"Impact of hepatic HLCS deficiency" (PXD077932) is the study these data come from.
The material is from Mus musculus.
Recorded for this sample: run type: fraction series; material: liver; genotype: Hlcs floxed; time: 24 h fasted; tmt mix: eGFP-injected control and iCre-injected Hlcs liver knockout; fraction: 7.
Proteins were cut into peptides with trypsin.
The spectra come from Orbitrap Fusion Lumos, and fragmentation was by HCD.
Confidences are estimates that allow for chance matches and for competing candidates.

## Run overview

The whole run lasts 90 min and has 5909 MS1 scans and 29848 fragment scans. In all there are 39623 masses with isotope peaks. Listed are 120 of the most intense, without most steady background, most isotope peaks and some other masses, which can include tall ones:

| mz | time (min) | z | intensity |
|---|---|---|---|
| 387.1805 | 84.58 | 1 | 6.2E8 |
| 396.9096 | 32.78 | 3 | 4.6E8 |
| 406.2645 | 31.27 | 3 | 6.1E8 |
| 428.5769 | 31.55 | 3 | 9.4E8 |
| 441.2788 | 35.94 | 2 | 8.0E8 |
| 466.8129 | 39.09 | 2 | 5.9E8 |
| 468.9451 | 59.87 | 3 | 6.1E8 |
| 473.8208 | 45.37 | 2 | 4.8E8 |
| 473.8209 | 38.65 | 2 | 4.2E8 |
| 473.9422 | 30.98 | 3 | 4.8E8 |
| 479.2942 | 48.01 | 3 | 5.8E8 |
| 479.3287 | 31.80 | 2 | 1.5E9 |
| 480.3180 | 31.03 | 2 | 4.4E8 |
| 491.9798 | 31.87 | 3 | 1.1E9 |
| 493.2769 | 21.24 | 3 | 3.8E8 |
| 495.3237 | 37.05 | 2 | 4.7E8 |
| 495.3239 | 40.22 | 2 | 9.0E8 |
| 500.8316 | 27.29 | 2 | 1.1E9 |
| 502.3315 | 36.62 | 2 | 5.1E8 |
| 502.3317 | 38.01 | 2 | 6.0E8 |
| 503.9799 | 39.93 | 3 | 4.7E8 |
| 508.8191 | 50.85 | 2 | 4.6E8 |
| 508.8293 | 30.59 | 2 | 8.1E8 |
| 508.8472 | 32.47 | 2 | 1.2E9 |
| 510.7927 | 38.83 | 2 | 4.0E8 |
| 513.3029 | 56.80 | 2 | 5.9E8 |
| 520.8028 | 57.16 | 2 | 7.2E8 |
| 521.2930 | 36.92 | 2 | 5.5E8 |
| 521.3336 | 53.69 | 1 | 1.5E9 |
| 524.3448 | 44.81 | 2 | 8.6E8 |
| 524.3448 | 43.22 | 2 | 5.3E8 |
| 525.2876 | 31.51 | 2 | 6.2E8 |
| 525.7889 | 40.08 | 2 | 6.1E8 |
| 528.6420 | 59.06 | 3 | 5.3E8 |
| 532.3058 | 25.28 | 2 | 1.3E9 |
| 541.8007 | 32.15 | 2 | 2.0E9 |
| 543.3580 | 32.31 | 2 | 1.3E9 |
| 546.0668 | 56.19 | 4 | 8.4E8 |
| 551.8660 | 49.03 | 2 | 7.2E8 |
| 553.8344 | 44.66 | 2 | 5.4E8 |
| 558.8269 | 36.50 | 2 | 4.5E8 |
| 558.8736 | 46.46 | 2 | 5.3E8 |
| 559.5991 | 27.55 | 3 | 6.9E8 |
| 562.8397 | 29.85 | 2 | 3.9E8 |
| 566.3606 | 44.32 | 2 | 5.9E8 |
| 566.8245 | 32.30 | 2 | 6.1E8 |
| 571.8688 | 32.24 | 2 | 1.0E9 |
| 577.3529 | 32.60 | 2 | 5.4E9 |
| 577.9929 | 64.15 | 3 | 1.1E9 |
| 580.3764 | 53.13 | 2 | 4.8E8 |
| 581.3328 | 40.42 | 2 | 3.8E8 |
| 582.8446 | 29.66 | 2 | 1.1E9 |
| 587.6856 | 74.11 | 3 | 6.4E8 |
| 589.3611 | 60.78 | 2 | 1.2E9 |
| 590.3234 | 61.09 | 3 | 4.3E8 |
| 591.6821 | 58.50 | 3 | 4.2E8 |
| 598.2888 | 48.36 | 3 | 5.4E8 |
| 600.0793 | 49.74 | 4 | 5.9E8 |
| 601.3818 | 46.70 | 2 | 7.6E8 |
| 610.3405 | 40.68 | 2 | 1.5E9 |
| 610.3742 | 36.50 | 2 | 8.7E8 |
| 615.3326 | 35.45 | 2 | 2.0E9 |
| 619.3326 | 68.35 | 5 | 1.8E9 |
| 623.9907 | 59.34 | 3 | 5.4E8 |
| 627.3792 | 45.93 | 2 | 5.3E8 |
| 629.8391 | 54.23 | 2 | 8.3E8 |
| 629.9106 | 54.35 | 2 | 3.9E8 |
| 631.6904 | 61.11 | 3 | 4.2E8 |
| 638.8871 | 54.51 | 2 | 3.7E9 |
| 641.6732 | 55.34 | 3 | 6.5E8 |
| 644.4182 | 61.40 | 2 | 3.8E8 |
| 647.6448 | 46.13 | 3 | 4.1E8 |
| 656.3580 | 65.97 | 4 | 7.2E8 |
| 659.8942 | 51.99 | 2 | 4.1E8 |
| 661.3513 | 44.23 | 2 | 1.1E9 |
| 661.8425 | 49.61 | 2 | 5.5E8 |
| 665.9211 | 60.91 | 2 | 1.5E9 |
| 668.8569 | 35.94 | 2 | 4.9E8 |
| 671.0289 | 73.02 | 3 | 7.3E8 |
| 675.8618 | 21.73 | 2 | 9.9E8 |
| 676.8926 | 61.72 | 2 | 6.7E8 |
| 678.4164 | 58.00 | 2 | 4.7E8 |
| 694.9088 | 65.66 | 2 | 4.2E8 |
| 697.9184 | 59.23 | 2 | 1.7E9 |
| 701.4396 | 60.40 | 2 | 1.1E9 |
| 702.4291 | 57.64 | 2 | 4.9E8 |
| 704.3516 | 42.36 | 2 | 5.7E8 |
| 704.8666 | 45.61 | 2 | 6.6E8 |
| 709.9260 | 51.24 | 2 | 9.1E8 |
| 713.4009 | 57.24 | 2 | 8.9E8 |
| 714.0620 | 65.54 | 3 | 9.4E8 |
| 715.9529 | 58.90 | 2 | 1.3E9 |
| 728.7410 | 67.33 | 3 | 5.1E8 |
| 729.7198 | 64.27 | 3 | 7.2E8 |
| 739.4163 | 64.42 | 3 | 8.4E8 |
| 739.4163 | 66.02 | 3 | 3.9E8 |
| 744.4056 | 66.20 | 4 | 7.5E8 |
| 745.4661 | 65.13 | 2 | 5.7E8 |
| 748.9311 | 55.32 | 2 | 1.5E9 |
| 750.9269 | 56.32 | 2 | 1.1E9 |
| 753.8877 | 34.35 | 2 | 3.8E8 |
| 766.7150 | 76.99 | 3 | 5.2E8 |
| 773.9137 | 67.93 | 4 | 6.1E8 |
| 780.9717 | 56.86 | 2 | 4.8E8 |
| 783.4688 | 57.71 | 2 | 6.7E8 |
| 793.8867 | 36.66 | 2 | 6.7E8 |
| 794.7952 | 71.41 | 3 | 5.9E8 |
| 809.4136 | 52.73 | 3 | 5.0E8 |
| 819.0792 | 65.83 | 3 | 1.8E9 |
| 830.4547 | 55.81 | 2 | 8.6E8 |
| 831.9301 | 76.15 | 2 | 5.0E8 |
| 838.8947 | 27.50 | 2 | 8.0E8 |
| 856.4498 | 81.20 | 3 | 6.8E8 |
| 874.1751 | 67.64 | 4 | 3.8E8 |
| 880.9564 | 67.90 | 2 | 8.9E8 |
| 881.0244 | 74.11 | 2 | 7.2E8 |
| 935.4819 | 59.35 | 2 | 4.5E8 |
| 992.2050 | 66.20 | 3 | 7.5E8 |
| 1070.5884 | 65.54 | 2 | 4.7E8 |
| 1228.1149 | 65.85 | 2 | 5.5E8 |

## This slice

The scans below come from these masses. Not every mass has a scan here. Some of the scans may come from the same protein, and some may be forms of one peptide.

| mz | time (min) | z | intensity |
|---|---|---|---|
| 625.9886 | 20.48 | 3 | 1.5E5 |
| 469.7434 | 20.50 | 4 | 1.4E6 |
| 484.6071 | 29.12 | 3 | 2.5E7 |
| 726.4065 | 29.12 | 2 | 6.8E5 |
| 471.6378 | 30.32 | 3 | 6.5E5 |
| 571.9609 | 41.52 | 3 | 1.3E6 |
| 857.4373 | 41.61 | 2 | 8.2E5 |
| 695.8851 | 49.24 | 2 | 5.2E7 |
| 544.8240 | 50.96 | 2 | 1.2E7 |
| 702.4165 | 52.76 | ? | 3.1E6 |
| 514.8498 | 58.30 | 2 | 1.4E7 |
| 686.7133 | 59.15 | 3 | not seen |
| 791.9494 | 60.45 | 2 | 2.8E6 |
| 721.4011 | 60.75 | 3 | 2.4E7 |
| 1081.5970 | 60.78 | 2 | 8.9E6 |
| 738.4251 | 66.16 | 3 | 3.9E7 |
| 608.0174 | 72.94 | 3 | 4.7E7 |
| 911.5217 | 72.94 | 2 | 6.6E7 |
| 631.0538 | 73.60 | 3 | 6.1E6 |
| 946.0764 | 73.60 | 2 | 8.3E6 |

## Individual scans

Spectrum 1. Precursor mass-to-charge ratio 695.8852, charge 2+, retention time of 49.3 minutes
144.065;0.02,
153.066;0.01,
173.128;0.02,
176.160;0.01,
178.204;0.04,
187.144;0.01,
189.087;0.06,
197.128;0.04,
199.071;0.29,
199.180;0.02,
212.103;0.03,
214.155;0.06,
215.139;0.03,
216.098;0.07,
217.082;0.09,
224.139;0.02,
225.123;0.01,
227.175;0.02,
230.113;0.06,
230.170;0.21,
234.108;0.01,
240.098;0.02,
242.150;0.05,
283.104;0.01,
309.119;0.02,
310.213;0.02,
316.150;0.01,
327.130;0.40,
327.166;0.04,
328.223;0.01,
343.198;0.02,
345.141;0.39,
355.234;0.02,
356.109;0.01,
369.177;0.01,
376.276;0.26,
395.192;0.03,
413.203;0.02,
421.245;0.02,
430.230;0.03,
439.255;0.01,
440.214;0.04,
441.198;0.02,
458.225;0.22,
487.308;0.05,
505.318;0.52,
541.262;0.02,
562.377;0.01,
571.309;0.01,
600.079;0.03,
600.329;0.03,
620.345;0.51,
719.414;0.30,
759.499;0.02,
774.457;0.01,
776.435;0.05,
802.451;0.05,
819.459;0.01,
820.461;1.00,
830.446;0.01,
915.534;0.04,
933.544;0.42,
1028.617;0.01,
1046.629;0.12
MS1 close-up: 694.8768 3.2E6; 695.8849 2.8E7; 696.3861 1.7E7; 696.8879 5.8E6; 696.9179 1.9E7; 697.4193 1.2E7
Possible peptides: {"DTQLITVDEK(tmt)": 0.99}
Source protein: NADH dehydrogenase [ubiquinone] iron-sulfur protein 4, mitochondrial (Ndufs4, Q9CXZ1)
Explained peaks:
| m/z | ion |
|---|---|
| 187.144 | int IT-CO |
| 189.087 | a_2 |
| 197.128 | int IT-H2O |
| 199.071 | b_2-H2O |
| 199.180 | int LI-CO |
| 212.103 | int TQ-H2O |
| 214.155 | int QL-CO |
| 215.139 | int IT |
| 217.082 | b_2 |
| 227.175 | int LI |
| 230.113 | int TQ |
| 230.170 | tag ion |
| 242.150 | int QL |
| 310.213 | int LIT-H2O |
| 316.150 | int TVD |
| 327.130 | b_3-H2O |
| 328.223 | int LIT |
| 343.198 | int TQL |
| 345.141 | b_3 |
| 355.234 | int QLI |
| 376.276 | y_1 |
| 430.230 | a_4 |
| 440.214 | b_4-H2O |
| 441.198 | b_4-NH3 |
| 458.225 | b_4 |
| 487.308 | y_2-H2O |
| 505.318 | y_2 |
| 571.309 | b_5 |
| 620.345 | y_3 |
| 719.414 | y_4 |
| 802.451 | y_5-H2O |
| 820.461 | y_5 |
| 915.534 | y_6-H2O |
| 933.544 | y_6 |
| 1028.617 | y_7-H2O |
| 1046.629 | y_7 |

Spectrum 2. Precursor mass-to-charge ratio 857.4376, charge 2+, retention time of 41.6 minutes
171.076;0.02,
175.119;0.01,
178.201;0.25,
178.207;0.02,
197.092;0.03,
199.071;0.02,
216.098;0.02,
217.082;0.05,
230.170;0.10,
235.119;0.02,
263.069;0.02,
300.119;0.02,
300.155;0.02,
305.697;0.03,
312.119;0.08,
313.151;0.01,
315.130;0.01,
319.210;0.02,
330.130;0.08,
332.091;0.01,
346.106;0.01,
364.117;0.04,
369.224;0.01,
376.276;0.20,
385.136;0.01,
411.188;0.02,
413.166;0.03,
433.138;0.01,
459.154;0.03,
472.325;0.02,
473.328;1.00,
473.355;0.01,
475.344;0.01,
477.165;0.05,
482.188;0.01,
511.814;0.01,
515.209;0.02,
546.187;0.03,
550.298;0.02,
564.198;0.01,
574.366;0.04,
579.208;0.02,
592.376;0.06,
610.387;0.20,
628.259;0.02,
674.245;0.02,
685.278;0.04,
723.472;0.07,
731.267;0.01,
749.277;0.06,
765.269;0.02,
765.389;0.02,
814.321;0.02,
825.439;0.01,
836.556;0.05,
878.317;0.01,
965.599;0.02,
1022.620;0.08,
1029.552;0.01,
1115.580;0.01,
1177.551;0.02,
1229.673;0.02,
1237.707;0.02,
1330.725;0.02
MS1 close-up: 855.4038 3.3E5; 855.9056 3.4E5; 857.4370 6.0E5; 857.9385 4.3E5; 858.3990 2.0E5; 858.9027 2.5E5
Possible peptides: {"(ac)-ATDM(ox)SQGELIHPK(tmt)": 0.99}
Source protein: Heterochromatin protein 1-binding protein 3 (Hp1bp3, Q3TEA8)
Explained peaks:
| m/z | ion |
|---|---|
| 197.092 | b_2-H2O |
| 199.071 | int TD-H2O |
| 216.098 | int SQ |
| 217.082 | int TD |
| 230.170 | tag ion |
| 235.119 | int HP |
| 263.069 | int DM(ox) |
| 300.155 | int GEL |
| 312.119 | b_3-H2O |
| 315.130 | int QGE |
| 330.130 | b_3 |
| 346.106 | int TDM(ox)-H2O |
| 364.117 | int TDM(ox) |
| 376.276 | y_1 |
| 413.166 | b_4-CH4SO |
| 459.154 | b_4-H2O |
| 473.328 | y_2 |
| 477.165 | b_4 |
| 511.814 | y_7(2+) |
| 546.187 | b_5-H2O |
| 564.198 | b_5 |
| 592.376 | y_3-H2O |
| 610.387 | y_3 |
| 628.259 | b_6-CH4SO |
| 674.245 | b_6-H2O |
| 685.278 | b_7-CH4SO |
| 723.472 | y_4 |
| 731.267 | b_7-H2O |
| 749.277 | b_7 |
| 814.321 | b_8-CH4SO |
| 825.439 | precursor-CH4SO(2+) |
| 836.556 | y_5 |
| 878.317 | b_8 |
| 965.599 | y_6 |
| 1022.620 | y_7 |
| 1177.551 | b_11-CH4SO |
| 1237.707 | y_9 |

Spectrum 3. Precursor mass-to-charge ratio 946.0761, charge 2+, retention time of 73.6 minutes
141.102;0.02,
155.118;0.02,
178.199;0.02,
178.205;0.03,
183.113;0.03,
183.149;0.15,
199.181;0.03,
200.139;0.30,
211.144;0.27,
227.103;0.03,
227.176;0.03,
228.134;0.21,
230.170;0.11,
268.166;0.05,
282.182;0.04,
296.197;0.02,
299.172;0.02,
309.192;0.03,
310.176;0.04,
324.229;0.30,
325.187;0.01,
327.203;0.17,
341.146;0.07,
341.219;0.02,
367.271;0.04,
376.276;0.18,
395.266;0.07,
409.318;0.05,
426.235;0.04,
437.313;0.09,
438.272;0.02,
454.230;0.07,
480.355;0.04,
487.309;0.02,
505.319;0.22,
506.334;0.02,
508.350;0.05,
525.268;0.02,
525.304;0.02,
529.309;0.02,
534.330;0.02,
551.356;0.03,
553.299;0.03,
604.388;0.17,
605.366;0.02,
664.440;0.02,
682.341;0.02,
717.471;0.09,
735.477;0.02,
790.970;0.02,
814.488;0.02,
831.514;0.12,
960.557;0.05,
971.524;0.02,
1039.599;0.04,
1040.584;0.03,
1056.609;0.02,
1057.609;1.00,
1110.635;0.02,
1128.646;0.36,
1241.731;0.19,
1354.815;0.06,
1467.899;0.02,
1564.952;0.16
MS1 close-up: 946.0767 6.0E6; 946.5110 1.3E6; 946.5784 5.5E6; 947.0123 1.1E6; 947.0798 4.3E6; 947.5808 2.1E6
Possible peptides: {"NLVPLLLAPENLVEK(tmt)": 0.99}
Source protein: Atlastin-2 (Atl2, Q6PA06)
Explained peaks:
| m/z | ion |
|---|---|
| 183.149 | int PL-CO |
| 199.181 | int LL-CO |
| 200.139 | a_2 |
| 211.144 | int PL |
| 227.103 | int PE |
| 227.176 | int LL |
| 228.134 | b_2 |
| 230.170 | tag ion |
| 282.182 | int LAP |
| 309.192 | b_3-H2O |
| 310.176 | b_3-NH3 |
| 324.229 | int PLL |
| 327.203 | b_3 |
| 341.146 | int PEN |
| 376.276 | y_1 |
| 395.266 | int LLAP |
| 437.313 | int PLLL |
| 454.230 | int PENL |
| 487.309 | y_2-H2O |
| 505.319 | y_2 |
| 508.350 | int PLLLA |
| 529.309 | y_7(2+) |
| 553.299 | int PENLV |
| 604.388 | y_3 |
| 682.341 | int PENLVE |
| 717.471 | y_4 |
| 814.488 | y_5-NH3 |
| 831.514 | y_5 |
| 960.557 | y_6 |
| 1039.599 | y_7-H2O |
| 1040.584 | y_7-NH3 |
| 1057.609 | y_7 |
| 1110.635 | y_8-H2O |
| 1128.646 | y_8 |
| 1241.731 | y_9 |
| 1354.815 | y_10 |
| 1467.899 | y_11 |
| 1564.952 | y_12 |

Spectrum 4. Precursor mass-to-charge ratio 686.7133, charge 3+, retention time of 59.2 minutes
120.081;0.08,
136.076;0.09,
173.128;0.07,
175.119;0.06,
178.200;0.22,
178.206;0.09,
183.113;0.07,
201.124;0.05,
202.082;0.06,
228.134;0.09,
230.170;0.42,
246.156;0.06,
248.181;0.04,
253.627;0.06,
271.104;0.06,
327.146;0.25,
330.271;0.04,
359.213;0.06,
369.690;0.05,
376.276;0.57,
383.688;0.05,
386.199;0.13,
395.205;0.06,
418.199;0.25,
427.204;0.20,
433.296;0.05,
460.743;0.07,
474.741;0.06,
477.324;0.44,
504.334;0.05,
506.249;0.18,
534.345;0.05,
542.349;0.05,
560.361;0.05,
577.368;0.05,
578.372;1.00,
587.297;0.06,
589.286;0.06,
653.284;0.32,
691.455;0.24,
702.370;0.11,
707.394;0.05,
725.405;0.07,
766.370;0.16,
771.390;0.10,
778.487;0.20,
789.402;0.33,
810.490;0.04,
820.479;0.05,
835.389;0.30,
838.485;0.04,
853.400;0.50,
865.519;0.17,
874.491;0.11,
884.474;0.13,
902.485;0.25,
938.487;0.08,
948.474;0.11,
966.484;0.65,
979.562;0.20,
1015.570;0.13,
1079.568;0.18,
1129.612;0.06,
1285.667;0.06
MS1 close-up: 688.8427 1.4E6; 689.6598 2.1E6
Possible peptides: {"(tmt)-EM(ox)M(ox)LSIINSSITTK(tmt)": 0.99}
Source protein: T-complex protein 1 subunit gamma (Cct3, P80318)
Explained peaks:
| m/z | ion |
|---|---|
| 173.128 | int LS-CO |
| 183.113 | int LS-H2O |
| 201.124 | int LS |
| 202.082 | int NS |
| 228.134 | int IN |
| 230.170 | tag ion |
| 359.213 | b_1 |
| 376.276 | y_1 |
| 477.324 | y_2 |
| 506.249 | b_2 |
| 560.361 | y_3-H2O |
| 578.372 | y_3 |
| 589.286 | b_3-CH4SO |
| 653.284 | b_3 |
| 691.455 | y_4 |
| 702.370 | b_4-CH4SO |
| 766.370 | b_4 |
| 778.487 | y_5 |
| 789.402 | b_5-CH4SO |
| 835.389 | b_5-H2O |
| 853.400 | b_5 |
| 865.519 | y_6 |
| 902.485 | b_6-CH4SO |
| 938.487 | a_6 |
| 948.474 | b_6-H2O |
| 966.484 | b_6 |
| 979.562 | y_7 |
| 1015.570 | b_7-CH4SO |
| 1079.568 | b_7 |
| 1129.612 | b_8-CH4SO |

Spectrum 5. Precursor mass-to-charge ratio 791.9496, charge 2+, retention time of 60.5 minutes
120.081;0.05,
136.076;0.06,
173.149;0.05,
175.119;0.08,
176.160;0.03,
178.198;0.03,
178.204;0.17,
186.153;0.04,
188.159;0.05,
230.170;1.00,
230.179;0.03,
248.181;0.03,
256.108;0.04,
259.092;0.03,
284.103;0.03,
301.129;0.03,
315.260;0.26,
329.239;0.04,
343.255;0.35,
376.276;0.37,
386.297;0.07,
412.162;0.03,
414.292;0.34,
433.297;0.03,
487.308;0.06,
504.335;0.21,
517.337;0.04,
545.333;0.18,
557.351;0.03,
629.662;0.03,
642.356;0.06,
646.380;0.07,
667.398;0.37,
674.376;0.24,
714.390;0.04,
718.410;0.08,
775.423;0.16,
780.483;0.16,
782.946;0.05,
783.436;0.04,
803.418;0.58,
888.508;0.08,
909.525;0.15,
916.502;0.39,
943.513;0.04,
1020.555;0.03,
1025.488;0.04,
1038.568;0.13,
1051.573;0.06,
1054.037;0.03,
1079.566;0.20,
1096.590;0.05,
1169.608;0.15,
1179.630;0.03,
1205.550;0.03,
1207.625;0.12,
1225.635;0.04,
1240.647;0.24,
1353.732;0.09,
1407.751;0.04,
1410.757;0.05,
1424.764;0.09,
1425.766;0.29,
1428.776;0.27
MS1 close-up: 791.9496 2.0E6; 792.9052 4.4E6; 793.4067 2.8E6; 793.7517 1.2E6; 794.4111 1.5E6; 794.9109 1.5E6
Possible peptides: {"(tmt)-LAMEEIYQK(tmt)": 0.99}
Source protein: Atlastin-2 (Atl2, Q6PA06)
Explained peaks:
| m/z | ion |
|---|---|
| 136.076 | imm(Y) |
| 230.170 | tag ion |
| 259.092 | int EE |
| 315.260 | a_1 |
| 343.255 | b_1 |
| 376.276 | y_1 |
| 386.297 | a_2 |
| 414.292 | b_2 |
| 487.308 | y_2-NH3 |
| 504.335 | y_2 |
| 517.337 | a_3 |
| 545.333 | b_3 |
| 646.380 | a_4 |
| 667.398 | y_3 |
| 674.376 | b_4 |
| 775.423 | a_5 |
| 780.483 | y_4 |
| 782.946 | precursor-H2O(2+) |
| 783.436 | precursor-NH3(2+) |
| 803.418 | b_5 |
| 888.508 | a_6 |
| 909.525 | y_5 |
| 916.502 | b_6 |
| 1020.555 | y_6-H2O |
| 1038.568 | y_6 |
| 1051.573 | a_7 |
| 1079.566 | b_7 |
| 1169.608 | y_7 |
| 1179.630 | a_8 |
| 1207.625 | b_8 |
| 1240.647 | y_8 |

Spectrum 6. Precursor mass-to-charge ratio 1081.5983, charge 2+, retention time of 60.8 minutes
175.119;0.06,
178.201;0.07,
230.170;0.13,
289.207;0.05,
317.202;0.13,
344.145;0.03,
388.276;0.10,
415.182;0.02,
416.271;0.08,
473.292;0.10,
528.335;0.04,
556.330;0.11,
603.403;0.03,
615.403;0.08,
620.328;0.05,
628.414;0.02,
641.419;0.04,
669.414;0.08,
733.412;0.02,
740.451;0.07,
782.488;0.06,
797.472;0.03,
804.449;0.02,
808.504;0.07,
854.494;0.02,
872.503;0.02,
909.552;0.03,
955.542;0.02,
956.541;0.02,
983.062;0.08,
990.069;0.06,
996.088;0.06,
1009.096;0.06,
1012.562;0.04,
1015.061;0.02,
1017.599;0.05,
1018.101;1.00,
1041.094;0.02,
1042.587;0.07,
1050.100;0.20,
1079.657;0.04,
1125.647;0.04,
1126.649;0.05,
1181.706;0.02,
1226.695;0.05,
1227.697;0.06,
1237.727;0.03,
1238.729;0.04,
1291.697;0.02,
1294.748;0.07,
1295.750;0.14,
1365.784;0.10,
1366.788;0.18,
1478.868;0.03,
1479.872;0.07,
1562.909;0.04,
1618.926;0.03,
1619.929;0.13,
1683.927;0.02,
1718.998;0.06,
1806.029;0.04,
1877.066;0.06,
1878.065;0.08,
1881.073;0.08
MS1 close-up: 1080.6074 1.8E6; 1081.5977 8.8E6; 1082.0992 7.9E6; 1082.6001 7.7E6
Possible peptides: {"(tmt)-SVGM(ox)IAGGTGITPM(ox)LQVIR": 0.99}
Source protein: NADH-cytochrome b5 reductase 3 (Cyb5r3, Q9DCN2)
Explained peaks:
| m/z | ion |
|---|---|
| 175.119 | y_1 |
| 230.170 | tag ion |
| 289.207 | a_1 |
| 317.202 | b_1 |
| 388.276 | a_2 |
| 416.271 | b_2 |
| 473.292 | b_3 |
| 556.330 | b_4-CH4SO |
| 620.328 | b_4 |
| 628.414 | y_5 |
| 669.414 | b_5-CH4SO |
| 733.412 | b_5 |
| 740.451 | b_6-CH4SO |
| 797.472 | b_7-CH4SO |
| 804.449 | b_6 |
| 808.504 | y_7-CH4SO |
| 854.494 | b_8-CH4SO |
| 872.503 | y_7 |
| 909.552 | y_8-CH4SO |
| 955.542 | y_8-H2O |
| 956.541 | y_8-H2O iso1 |
| 1012.562 | b_10-CH4SO |
| 1079.657 | y_10-CH4SO |
| 1125.647 | y_10-H2O |
| 1126.649 | y_10-H2O iso1 |
| 1226.695 | y_11-H2O |
| 1227.697 | y_11-H2O iso1 |
| 1237.727 | y_12-CH4SO |
| 1238.729 | y_12-CH4SO iso1 |
| 1294.748 | y_13-CH4SO |
| 1365.784 | y_14-CH4SO |
| 1478.868 | y_15-CH4SO |

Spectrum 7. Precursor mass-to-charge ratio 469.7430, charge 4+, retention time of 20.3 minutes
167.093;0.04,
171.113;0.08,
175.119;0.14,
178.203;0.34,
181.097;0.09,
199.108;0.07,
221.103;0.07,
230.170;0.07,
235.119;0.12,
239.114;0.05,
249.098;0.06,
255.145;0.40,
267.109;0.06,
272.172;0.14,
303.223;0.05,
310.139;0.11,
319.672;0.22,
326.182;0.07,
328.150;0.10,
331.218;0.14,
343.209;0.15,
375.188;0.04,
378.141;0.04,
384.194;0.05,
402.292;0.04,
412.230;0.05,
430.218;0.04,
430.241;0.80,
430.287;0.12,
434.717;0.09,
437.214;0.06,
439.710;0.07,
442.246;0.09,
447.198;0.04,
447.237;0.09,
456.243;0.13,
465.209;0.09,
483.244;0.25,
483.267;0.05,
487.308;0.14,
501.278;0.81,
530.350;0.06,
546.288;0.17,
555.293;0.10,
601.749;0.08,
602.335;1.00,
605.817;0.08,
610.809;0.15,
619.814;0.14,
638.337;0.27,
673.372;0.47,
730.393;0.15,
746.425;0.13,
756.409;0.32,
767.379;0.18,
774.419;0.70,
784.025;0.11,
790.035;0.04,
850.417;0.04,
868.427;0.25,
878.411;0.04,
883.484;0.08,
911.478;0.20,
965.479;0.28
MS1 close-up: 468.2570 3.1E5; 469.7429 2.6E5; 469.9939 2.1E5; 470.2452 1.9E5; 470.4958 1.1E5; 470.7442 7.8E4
Possible peptides: {"(tmt)-TVGDATHPTEHASAPR": 0.99}
Source protein: Golgin subfamily A member 5 (Golga5, Q9QYE6)
Explained peaks:
| m/z | ion |
|---|---|
| 171.113 | int PT-CO |
| 175.119 | y_1 |
| 181.097 | int PT-H2O |
| 199.108 | int PT |
| 221.103 | int TH-H2O |
| 230.170 | tag ion |
| 235.119 | int HP |
| 239.114 | int TH |
| 249.098 | int EH-H2O |
| 255.145 | y_2-NH3 |
| 267.109 | int EH |
| 272.172 | y_2 |
| 303.223 | a_1 |
| 310.139 | int PTE-H2O |
| 319.672 | y_6(2+) |
| 326.182 | y_3-NH3 |
| 328.150 | int PTE |
| 331.218 | b_1 |
| 343.209 | y_3 |
| 375.188 | y_7-H2O(2+) |
| 384.194 | y_7(2+) |
| 402.292 | a_2 |
| 412.230 | y_4-H2O |
| 430.241 | y_4 |
| 430.287 | b_2 |
| 434.717 | y_8(2+) |
| 437.214 | int THPT |
| 447.237 | b_7-H2O(2+) |
| 456.243 | b_7(2+) |
| 465.209 | int HPTE |
| 483.244 | y_9(2+) |
| 483.267 | y_5-H2O |
| 487.308 | b_3 |
| 501.278 | y_5 |
| 546.288 | b_9-H2O(2+) |
| 555.293 | b_9(2+) |
| 602.335 | b_4 |
| 610.809 | b_10-H2O(2+) |
| 619.814 | b_10(2+) |
| 638.337 | y_6 |
| 673.372 | b_5 |
| 746.425 | a_6 |
| 756.409 | b_6-H2O |
| 767.379 | y_7 |
| 774.419 | b_6 |
| 850.417 | y_8-H2O |
| 868.427 | y_8 |
| 883.484 | a_7 |
| 911.478 | b_7 |
| 965.479 | y_9 |

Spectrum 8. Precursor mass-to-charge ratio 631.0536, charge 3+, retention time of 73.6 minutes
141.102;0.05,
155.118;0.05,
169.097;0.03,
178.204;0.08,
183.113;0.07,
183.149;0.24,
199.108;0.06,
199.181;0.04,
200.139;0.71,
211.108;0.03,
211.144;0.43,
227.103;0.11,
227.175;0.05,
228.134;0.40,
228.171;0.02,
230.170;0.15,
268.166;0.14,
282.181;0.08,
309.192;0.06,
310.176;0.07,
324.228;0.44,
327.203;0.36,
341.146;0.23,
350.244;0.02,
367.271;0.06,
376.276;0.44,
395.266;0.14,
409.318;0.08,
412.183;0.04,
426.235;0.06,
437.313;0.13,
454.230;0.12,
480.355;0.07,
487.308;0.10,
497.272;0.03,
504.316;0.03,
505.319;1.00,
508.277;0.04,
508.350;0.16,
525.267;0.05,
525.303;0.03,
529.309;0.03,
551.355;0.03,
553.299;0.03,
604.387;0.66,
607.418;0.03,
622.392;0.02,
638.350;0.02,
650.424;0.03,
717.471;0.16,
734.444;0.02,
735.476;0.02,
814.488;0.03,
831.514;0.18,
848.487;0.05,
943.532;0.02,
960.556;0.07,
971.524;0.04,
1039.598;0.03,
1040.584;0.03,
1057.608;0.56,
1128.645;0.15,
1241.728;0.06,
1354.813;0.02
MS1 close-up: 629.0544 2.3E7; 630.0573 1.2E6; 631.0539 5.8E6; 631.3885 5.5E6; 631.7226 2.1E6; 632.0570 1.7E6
The same neutral mass as scan 3, at another charge and at about the same time. Recurring here: that scan's y_4, y_5, y_6, y_7, y_7(2+), y_8, y_9 and y_10.
Possible peptides: {"NLVPLLLAPENLVEK(tmt)": 0.99}
Source protein: Atlastin-2 (Atl2, Q6PA06)
Explained peaks:
| m/z | ion |
|---|---|
| 141.102 | int AP-CO |
| 169.097 | int AP |
| 183.149 | int PL-CO |
| 199.108 | int PE-CO |
| 199.181 | int LL-CO |
| 200.139 | a_2 |
| 211.108 | b_2-NH3 |
| 211.144 | int PL |
| 227.103 | int PE |
| 227.175 | int LL |
| 228.134 | b_2 |
| 230.170 | tag ion |
| 282.181 | int LAP |
| 309.192 | b_3-H2O |
| 310.176 | b_3-NH3 |
| 324.228 | int PLL |
| 327.203 | b_3 |
| 341.146 | int PEN |
| 376.276 | y_1 |
| 395.266 | int LLAP |
| 412.183 | int APEN |
| 437.313 | int PLLL |
| 454.230 | int PENL |
| 487.308 | y_2-H2O |
| 505.319 | y_2 |
| 508.350 | int PLLLA |
| 529.309 | y_7(2+) |
| 553.299 | int PENLV |
| 604.387 | y_3 |
| 650.424 | b_6 |
| 717.471 | y_4 |
| 814.488 | y_5-NH3 |
| 831.514 | y_5 |
| 943.532 | y_6-NH3 |
| 960.556 | y_6 |
| 1039.598 | y_7-H2O |
| 1040.584 | y_7-NH3 |
| 1057.608 | y_7 |
| 1128.645 | y_8 |
| 1241.728 | y_9 |
| 1354.813 | y_10 |

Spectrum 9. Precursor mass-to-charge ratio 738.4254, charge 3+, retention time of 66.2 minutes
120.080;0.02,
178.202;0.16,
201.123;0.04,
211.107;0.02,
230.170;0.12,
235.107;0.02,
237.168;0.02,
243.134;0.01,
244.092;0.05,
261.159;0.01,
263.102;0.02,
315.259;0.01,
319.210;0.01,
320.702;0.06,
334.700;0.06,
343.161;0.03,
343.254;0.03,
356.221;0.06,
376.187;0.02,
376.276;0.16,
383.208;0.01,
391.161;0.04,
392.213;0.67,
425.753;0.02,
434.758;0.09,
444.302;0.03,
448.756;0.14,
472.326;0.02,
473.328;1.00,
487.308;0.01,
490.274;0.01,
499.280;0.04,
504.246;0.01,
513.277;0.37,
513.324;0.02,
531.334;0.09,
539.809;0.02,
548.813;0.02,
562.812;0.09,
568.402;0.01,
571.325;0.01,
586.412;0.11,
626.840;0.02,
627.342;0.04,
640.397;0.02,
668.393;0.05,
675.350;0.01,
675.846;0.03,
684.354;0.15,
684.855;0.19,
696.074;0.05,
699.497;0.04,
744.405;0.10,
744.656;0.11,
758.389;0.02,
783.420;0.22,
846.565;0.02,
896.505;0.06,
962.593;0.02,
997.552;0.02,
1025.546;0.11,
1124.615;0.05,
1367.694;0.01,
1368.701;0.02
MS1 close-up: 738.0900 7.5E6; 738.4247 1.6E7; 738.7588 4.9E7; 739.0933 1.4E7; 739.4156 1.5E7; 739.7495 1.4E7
Possible peptides: {"(tmt)-ITSHDIEVQDFLIPK(tmt)": 0.99}
Source protein: Cytochrome P450 2D9 (Cyp2d9, P11714)
Explained peaks:
| m/z | ion |
|---|---|
| 120.080 | imm(F) |
| 230.170 | tag ion |
| 235.107 | int DF-CO |
| 237.168 | y_2(2+) |
| 243.134 | int IE |
| 244.092 | int QD |
| 261.159 | int FL |
| 263.102 | int DF |
| 315.259 | a_1 |
| 334.700 | b_4(2+) |
| 343.161 | int VQD |
| 343.254 | b_1 |
| 376.187 | int DFL |
| 376.276 | y_1 |
| 383.208 | b_5-H2O(2+) |
| 391.161 | int QDF |
| 392.213 | b_5(2+) |
| 444.302 | b_2 |
| 448.756 | b_6(2+) |
| 473.328 | y_2 |
| 504.246 | int QDFL |
| 513.277 | b_7(2+) |
| 513.324 | b_3-H2O |
| 531.334 | b_3 |
| 562.812 | b_8(2+) |
| 568.402 | y_3-H2O |
| 586.412 | y_3 |
| 626.840 | b_9(2+) |
| 640.397 | a_4 |
| 668.393 | b_4 |
| 675.350 | b_10-H2O(2+) |
| 675.846 | b_10-NH3(2+) |
| 684.354 | b_10(2+) |
| 684.855 | b_10(2+) iso1 |
| 699.497 | y_4 |
| 783.420 | b_5 |
| 846.565 | y_5 |
| 896.505 | b_6 |
| 997.552 | a_7 |
| 1025.546 | b_7 |
| 1124.615 | b_8 |
| 1367.694 | b_10 |
| 1368.701 | b_10 iso1 |

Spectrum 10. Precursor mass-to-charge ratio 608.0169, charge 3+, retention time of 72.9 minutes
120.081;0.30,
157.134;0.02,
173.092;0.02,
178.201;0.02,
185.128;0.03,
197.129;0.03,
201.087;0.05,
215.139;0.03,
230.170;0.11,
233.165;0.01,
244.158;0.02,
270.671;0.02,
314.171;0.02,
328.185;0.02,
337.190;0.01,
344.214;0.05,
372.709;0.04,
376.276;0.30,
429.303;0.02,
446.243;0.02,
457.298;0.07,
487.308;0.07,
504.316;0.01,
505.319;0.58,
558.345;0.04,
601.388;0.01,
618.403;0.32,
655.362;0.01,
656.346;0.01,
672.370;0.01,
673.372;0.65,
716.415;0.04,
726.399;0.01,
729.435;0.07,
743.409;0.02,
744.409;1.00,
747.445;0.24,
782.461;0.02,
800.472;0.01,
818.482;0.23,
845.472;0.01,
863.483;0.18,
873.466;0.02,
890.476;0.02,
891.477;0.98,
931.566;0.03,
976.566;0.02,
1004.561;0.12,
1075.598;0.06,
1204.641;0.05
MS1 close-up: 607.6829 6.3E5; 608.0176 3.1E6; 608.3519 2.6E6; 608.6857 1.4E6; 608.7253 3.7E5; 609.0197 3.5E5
Possible peptides: {"(tmt)-NLTDAFLAEIEK(tmt)": 0.99}
Source protein: Cytochrome P450 2D9 (Cyp2d9, P11714) (or a close relative)
Explained peaks:
| m/z | ion |
|---|---|
| 120.081 | imm(F) |
| 157.134 | int LA-CO |
| 173.092 | int AE-CO |
| 185.128 | int LA |
| 197.129 | int LT-H2O |
| 201.087 | int AE |
| 215.139 | int LT |
| 230.170 | tag ion |
| 244.158 | y_2-H2O(2+) |
| 314.171 | int LAE |
| 344.214 | b_1 |
| 376.276 | y_1 |
| 429.303 | a_2 |
| 457.298 | b_2 |
| 487.308 | y_2-H2O |
| 505.319 | y_2 |
| 558.345 | b_3 |
| 618.403 | y_3 |
| 655.362 | b_4-H2O |
| 656.346 | b_4-NH3 |
| 673.372 | b_4 |
| 716.415 | a_5 |
| 726.399 | b_5-H2O |
| 729.435 | y_4-H2O |
| 744.409 | b_5 |
| 747.445 | y_4 |
| 800.472 | y_5-H2O |
| 818.482 | y_5 |
| 863.483 | a_6 |
| 873.466 | b_6-H2O |
| 891.477 | b_6 |
| 931.566 | y_6 |
| 976.566 | a_7 |
| 1004.561 | b_7 |
| 1075.598 | b_8 |
| 1204.641 | b_9 |

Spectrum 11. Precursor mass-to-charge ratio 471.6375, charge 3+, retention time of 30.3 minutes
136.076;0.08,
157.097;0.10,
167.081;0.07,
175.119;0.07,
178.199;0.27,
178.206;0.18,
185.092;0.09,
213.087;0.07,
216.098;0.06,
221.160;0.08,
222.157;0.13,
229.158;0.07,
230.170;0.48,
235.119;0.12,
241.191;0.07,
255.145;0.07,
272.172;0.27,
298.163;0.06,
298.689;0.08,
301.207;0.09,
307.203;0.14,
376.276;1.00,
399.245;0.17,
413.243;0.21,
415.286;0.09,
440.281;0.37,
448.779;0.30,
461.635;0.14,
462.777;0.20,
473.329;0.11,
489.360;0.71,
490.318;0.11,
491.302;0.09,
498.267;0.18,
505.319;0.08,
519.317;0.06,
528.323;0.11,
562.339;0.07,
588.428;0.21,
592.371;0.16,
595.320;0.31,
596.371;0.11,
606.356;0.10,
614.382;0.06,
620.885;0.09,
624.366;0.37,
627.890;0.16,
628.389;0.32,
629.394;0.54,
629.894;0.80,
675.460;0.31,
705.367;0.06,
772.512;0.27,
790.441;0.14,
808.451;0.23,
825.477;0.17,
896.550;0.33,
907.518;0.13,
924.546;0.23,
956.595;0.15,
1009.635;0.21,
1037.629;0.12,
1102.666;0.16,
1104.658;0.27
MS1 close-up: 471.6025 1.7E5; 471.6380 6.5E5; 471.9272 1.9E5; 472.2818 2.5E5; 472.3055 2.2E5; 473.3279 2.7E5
Possible peptides: {"(tmt)-ARPSPSVIK(tmt)": 0.99}
Source protein: Heterochromatin protein 1-binding protein 3 (Hp1bp3, Q3TEA8)
Explained peaks:
| m/z | ion |
|---|---|
| 229.158 | b_2(2+) |
| 230.170 | tag ion |
| 301.207 | b_1 |
| 376.276 | y_1 |
| 413.243 | b_6(2+) |
| 440.281 | b_2-NH3 |
| 462.777 | b_7(2+) |
| 489.360 | y_2 |
| 519.317 | b_8(2+) |
| 588.428 | y_3 |
| 624.366 | b_4-NH3 |
| 675.460 | y_4 |
| 772.512 | y_5 |
| 808.451 | b_6-NH3 |
| 825.477 | b_6 |
| 896.550 | a_7 |
| 907.518 | b_7-NH3 |
| 924.546 | b_7 |
| 956.595 | y_7 |
| 1009.635 | a_8 |
| 1037.629 | b_8 |

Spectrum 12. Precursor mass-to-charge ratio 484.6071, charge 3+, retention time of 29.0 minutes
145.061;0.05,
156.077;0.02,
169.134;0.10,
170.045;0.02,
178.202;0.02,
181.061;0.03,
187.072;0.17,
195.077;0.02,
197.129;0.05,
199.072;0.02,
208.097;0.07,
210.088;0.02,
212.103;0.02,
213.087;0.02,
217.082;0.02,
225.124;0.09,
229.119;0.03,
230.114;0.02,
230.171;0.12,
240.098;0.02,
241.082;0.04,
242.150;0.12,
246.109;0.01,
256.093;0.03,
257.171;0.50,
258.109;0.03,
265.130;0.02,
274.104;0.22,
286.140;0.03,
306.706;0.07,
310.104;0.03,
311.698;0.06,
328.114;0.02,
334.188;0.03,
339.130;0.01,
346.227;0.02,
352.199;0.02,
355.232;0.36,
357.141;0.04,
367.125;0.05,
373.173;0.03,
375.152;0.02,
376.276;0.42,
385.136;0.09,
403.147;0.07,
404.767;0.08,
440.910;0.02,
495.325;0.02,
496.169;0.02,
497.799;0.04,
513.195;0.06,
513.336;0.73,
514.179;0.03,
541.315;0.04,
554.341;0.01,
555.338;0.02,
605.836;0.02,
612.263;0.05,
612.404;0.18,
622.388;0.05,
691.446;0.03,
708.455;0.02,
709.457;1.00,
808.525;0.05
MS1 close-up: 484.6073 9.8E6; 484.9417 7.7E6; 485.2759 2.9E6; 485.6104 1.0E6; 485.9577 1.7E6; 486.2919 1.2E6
Possible peptides: {"LQESGEVPVHK(tmt)": 0.99}
Source protein: Protein lin-7 homolog A (Lin7a, Q8JZS0)
Explained peaks:
| m/z | ion |
|---|---|
| 145.061 | int SG |
| 169.134 | int VP-CO |
| 187.072 | int GE |
| 197.129 | int VP |
| 199.072 | int ES-H2O |
| 217.082 | int ES |
| 225.124 | b_2-NH3 |
| 229.119 | int EV |
| 230.114 | int QE-CO |
| 230.171 | tag ion |
| 240.098 | int QE-H2O |
| 242.150 | b_2 |
| 256.093 | int ESG-H2O |
| 257.171 | y_2(2+) |
| 258.109 | int QE |
| 274.104 | int ESG |
| 286.140 | int GEV |
| 306.706 | y_3(2+) |
| 334.188 | int PVH |
| 355.232 | y_4(2+) |
| 373.173 | int SGEV |
| 376.276 | y_1 |
| 403.147 | int ESGE |
| 404.767 | y_5(2+) |
| 495.325 | y_2-H2O |
| 497.799 | y_7(2+) |
| 513.336 | y_2 |
| 541.315 | y_8(2+) |
| 605.836 | y_9(2+) |
| 612.404 | y_3 |
| 691.446 | y_4-H2O |
| 709.457 | y_4 |
| 808.525 | y_5 |

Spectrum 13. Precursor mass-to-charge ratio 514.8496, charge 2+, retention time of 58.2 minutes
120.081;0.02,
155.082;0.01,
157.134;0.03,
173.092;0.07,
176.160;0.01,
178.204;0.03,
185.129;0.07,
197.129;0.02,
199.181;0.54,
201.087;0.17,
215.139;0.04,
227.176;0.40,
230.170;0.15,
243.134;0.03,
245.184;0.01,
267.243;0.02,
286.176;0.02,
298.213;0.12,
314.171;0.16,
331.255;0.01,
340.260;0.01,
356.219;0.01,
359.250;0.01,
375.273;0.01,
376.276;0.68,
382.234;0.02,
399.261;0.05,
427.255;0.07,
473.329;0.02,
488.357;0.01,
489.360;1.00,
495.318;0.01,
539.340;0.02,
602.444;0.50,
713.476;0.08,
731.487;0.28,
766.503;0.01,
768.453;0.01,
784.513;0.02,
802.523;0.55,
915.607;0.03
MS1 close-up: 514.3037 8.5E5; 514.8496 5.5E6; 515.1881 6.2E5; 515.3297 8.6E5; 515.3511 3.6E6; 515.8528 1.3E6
Possible peptides: {"(ac)-GLLTLLK(tmt)": 0.80, "(ac)-GLLTILK(tmt)": 0.10}
These differ only by I and L, which have the same mass.
Source protein: WASH complex subunit 5 (Washc5, Q8C2E7) (or a close relative)
Explained peaks, assuming the first:
| m/z | ion |
|---|---|
| 185.129 | a_2 |
| 197.129 | int LT-H2O |
| 199.181 | int LL-CO |
| 215.139 | int LT |
| 227.176 | int LL |
| 230.170 | tag ion |
| 298.213 | a_3 |
| 359.250 | y_1-NH3 |
| 376.276 | y_1 |
| 399.261 | a_4 |
| 427.255 | b_4 |
| 489.360 | y_2 |
| 602.444 | y_3 |

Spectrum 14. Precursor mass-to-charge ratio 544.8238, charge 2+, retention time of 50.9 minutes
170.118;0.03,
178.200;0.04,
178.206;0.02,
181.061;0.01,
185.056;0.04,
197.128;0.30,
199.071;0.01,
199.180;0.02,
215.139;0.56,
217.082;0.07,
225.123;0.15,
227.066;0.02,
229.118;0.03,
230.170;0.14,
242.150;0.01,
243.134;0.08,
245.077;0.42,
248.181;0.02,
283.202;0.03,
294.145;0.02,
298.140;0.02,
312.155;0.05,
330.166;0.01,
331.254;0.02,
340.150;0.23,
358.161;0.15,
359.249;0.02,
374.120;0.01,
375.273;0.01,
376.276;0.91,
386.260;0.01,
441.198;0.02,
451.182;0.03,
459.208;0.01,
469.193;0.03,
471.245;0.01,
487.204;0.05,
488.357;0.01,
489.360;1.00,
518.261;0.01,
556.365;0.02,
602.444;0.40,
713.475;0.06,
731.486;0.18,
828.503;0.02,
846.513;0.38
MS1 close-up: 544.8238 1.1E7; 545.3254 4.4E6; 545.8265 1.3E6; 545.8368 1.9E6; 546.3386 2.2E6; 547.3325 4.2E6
Possible peptides: {"EIDELIK(tmt)": 0.90}
Source protein: Ribosome maturation protein SBDS (Sbds, P70122) (or a close relative)
Explained peaks:
| m/z | ion |
|---|---|
| 215.139 | a_2 |
| 217.082 | int DE-CO |
| 225.123 | b_2-H2O |
| 227.066 | int DE-H2O |
| 229.118 | int ID |
| 230.170 | tag ion |
| 243.134 | b_2 |
| 245.077 | int DE |
| 330.166 | a_3 |
| 340.150 | b_3-H2O |
| 358.161 | b_3 |
| 359.249 | y_1-NH3 |
| 376.276 | y_1 |
| 459.208 | a_4 |
| 469.193 | b_4-H2O |
| 471.245 | int IDEL |
| 487.204 | b_4 |
| 489.360 | y_2 |
| 602.444 | y_3 |
| 713.475 | y_4-H2O |
| 731.486 | y_4 |
| 828.503 | y_5-H2O |
| 846.513 | y_5 |

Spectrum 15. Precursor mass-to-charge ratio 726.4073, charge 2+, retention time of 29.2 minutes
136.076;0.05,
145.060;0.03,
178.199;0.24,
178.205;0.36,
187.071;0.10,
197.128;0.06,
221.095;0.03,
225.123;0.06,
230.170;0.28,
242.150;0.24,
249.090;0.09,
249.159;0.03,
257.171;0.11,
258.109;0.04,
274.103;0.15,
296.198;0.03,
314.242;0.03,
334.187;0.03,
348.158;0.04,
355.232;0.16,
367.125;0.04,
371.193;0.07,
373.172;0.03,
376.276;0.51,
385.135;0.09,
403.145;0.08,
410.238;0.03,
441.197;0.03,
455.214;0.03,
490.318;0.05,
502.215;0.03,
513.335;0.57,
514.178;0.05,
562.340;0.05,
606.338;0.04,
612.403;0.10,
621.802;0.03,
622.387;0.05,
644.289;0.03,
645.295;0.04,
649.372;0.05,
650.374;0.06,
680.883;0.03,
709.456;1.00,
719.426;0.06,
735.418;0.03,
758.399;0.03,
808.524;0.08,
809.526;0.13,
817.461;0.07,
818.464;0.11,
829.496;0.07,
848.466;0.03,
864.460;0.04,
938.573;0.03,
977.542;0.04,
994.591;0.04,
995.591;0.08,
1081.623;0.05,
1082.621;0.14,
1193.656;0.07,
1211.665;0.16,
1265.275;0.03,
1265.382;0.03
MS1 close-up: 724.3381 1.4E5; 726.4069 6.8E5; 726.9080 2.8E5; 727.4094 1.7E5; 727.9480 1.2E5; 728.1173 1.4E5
The same neutral mass as scan 12, in a different charge state and at about the same time. Shared peaks include scan 12's b_2, y_1, y_2, y_3, y_4 and y_5.
Possible peptides: {"LQESGEVPVHK(tmt)": 0.99}
Source protein: Protein lin-7 homolog A (Lin7a, Q8JZS0)
Explained peaks:
| m/z | ion |
|---|---|
| 145.060 | int SG |
| 187.071 | int GE |
| 197.128 | int VP |
| 225.123 | b_2-NH3 |
| 230.170 | tag ion |
| 242.150 | b_2 |
| 258.109 | int QE |
| 274.103 | int ESG |
| 296.198 | int VPV |
| 334.187 | int PVH |
| 371.193 | b_3 |
| 373.172 | int SGEV |
| 376.276 | y_1 |
| 403.145 | int ESGE |
| 441.197 | b_4-NH3 |
| 513.335 | y_2 |
| 612.403 | y_3 |
| 644.289 | b_6 |
| 709.456 | y_4 |
| 808.524 | y_5 |
| 994.591 | y_7 |
| 1081.623 | y_8 |

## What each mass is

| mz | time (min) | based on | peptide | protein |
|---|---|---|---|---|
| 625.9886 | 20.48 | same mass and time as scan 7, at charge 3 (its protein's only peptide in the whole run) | (tmt)-TVGDATHPTEHASAPR | Golga5 (rests on one peptide) |
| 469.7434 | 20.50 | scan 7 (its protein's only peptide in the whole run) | (tmt)-TVGDATHPTEHASAPR | Golga5 (rests on one peptide) |
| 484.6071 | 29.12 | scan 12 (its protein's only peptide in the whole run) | LQESGEVPVHK(tmt) | Lin7a (rests on one peptide) |
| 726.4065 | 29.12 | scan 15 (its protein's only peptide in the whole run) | LQESGEVPVHK(tmt) | Lin7a (rests on one peptide) |
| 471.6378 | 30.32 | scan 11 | (tmt)-ARPSPSVIK(tmt) | Hp1bp3 |
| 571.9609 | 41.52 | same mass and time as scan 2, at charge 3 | (ac)-ATDM(ox)SQGELIHPK(tmt) | Hp1bp3 |
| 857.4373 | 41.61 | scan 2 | (ac)-ATDM(ox)SQGELIHPK(tmt) | Hp1bp3 |
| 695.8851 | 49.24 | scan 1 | DTQLITVDEK(tmt) | Ndufs4 |
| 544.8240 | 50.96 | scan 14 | EIDELIK(tmt) | Sbds (or a close relative) |
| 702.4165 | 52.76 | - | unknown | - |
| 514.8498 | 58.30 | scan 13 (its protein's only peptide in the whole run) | (ac)-GLLTLLK(tmt) (I or L uncertain) | Washc5 (or a close relative) (rests on one peptide) |
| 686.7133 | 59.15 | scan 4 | (tmt)-EM(ox)M(ox)LSIINSSITTK(tmt) | Cct3 |
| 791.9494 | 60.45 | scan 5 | (tmt)-LAMEEIYQK(tmt) | Atl2 |
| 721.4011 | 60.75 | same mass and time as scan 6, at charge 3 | (tmt)-SVGM(ox)IAGGTGITPM(ox)LQVIR | Cyb5r3 |
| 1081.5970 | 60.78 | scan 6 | (tmt)-SVGM(ox)IAGGTGITPM(ox)LQVIR | Cyb5r3 |
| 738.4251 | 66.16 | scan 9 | (tmt)-ITSHDIEVQDFLIPK(tmt) | Cyp2d9 |
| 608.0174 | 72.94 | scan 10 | (tmt)-NLTDAFLAEIEK(tmt) | Cyp2d9 (or a close relative) |
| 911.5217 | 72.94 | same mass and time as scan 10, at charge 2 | (tmt)-NLTDAFLAEIEK(tmt) | Cyp2d9 (or a close relative) |
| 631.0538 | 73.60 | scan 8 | NLVPLLLAPENLVEK(tmt) | Atl2 |
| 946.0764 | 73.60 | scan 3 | NLVPLLLAPENLVEK(tmt) | Atl2 |

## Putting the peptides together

- Scans 2 and 11: 2 peptides of Heterochromatin protein 1-binding protein 3 (Hp1bp3, Q3TEA8). These scans cover residues 2-14 and 510-518 of its 554 residues.
- Scans 3, 5 and 8: 2 peptides of Atlastin-2 (Atl2, Q6PA06). These scans cover residues 226-234 and 326-340 of its 583 residues.
- Scans 9 and 10: 2 peptides of Cytochrome P450 2D9 (Cyp2d9, P11714). These scans cover residues 273-284 and 380-394 of its 504 residues. 1 of the peptides could also come from a close relative.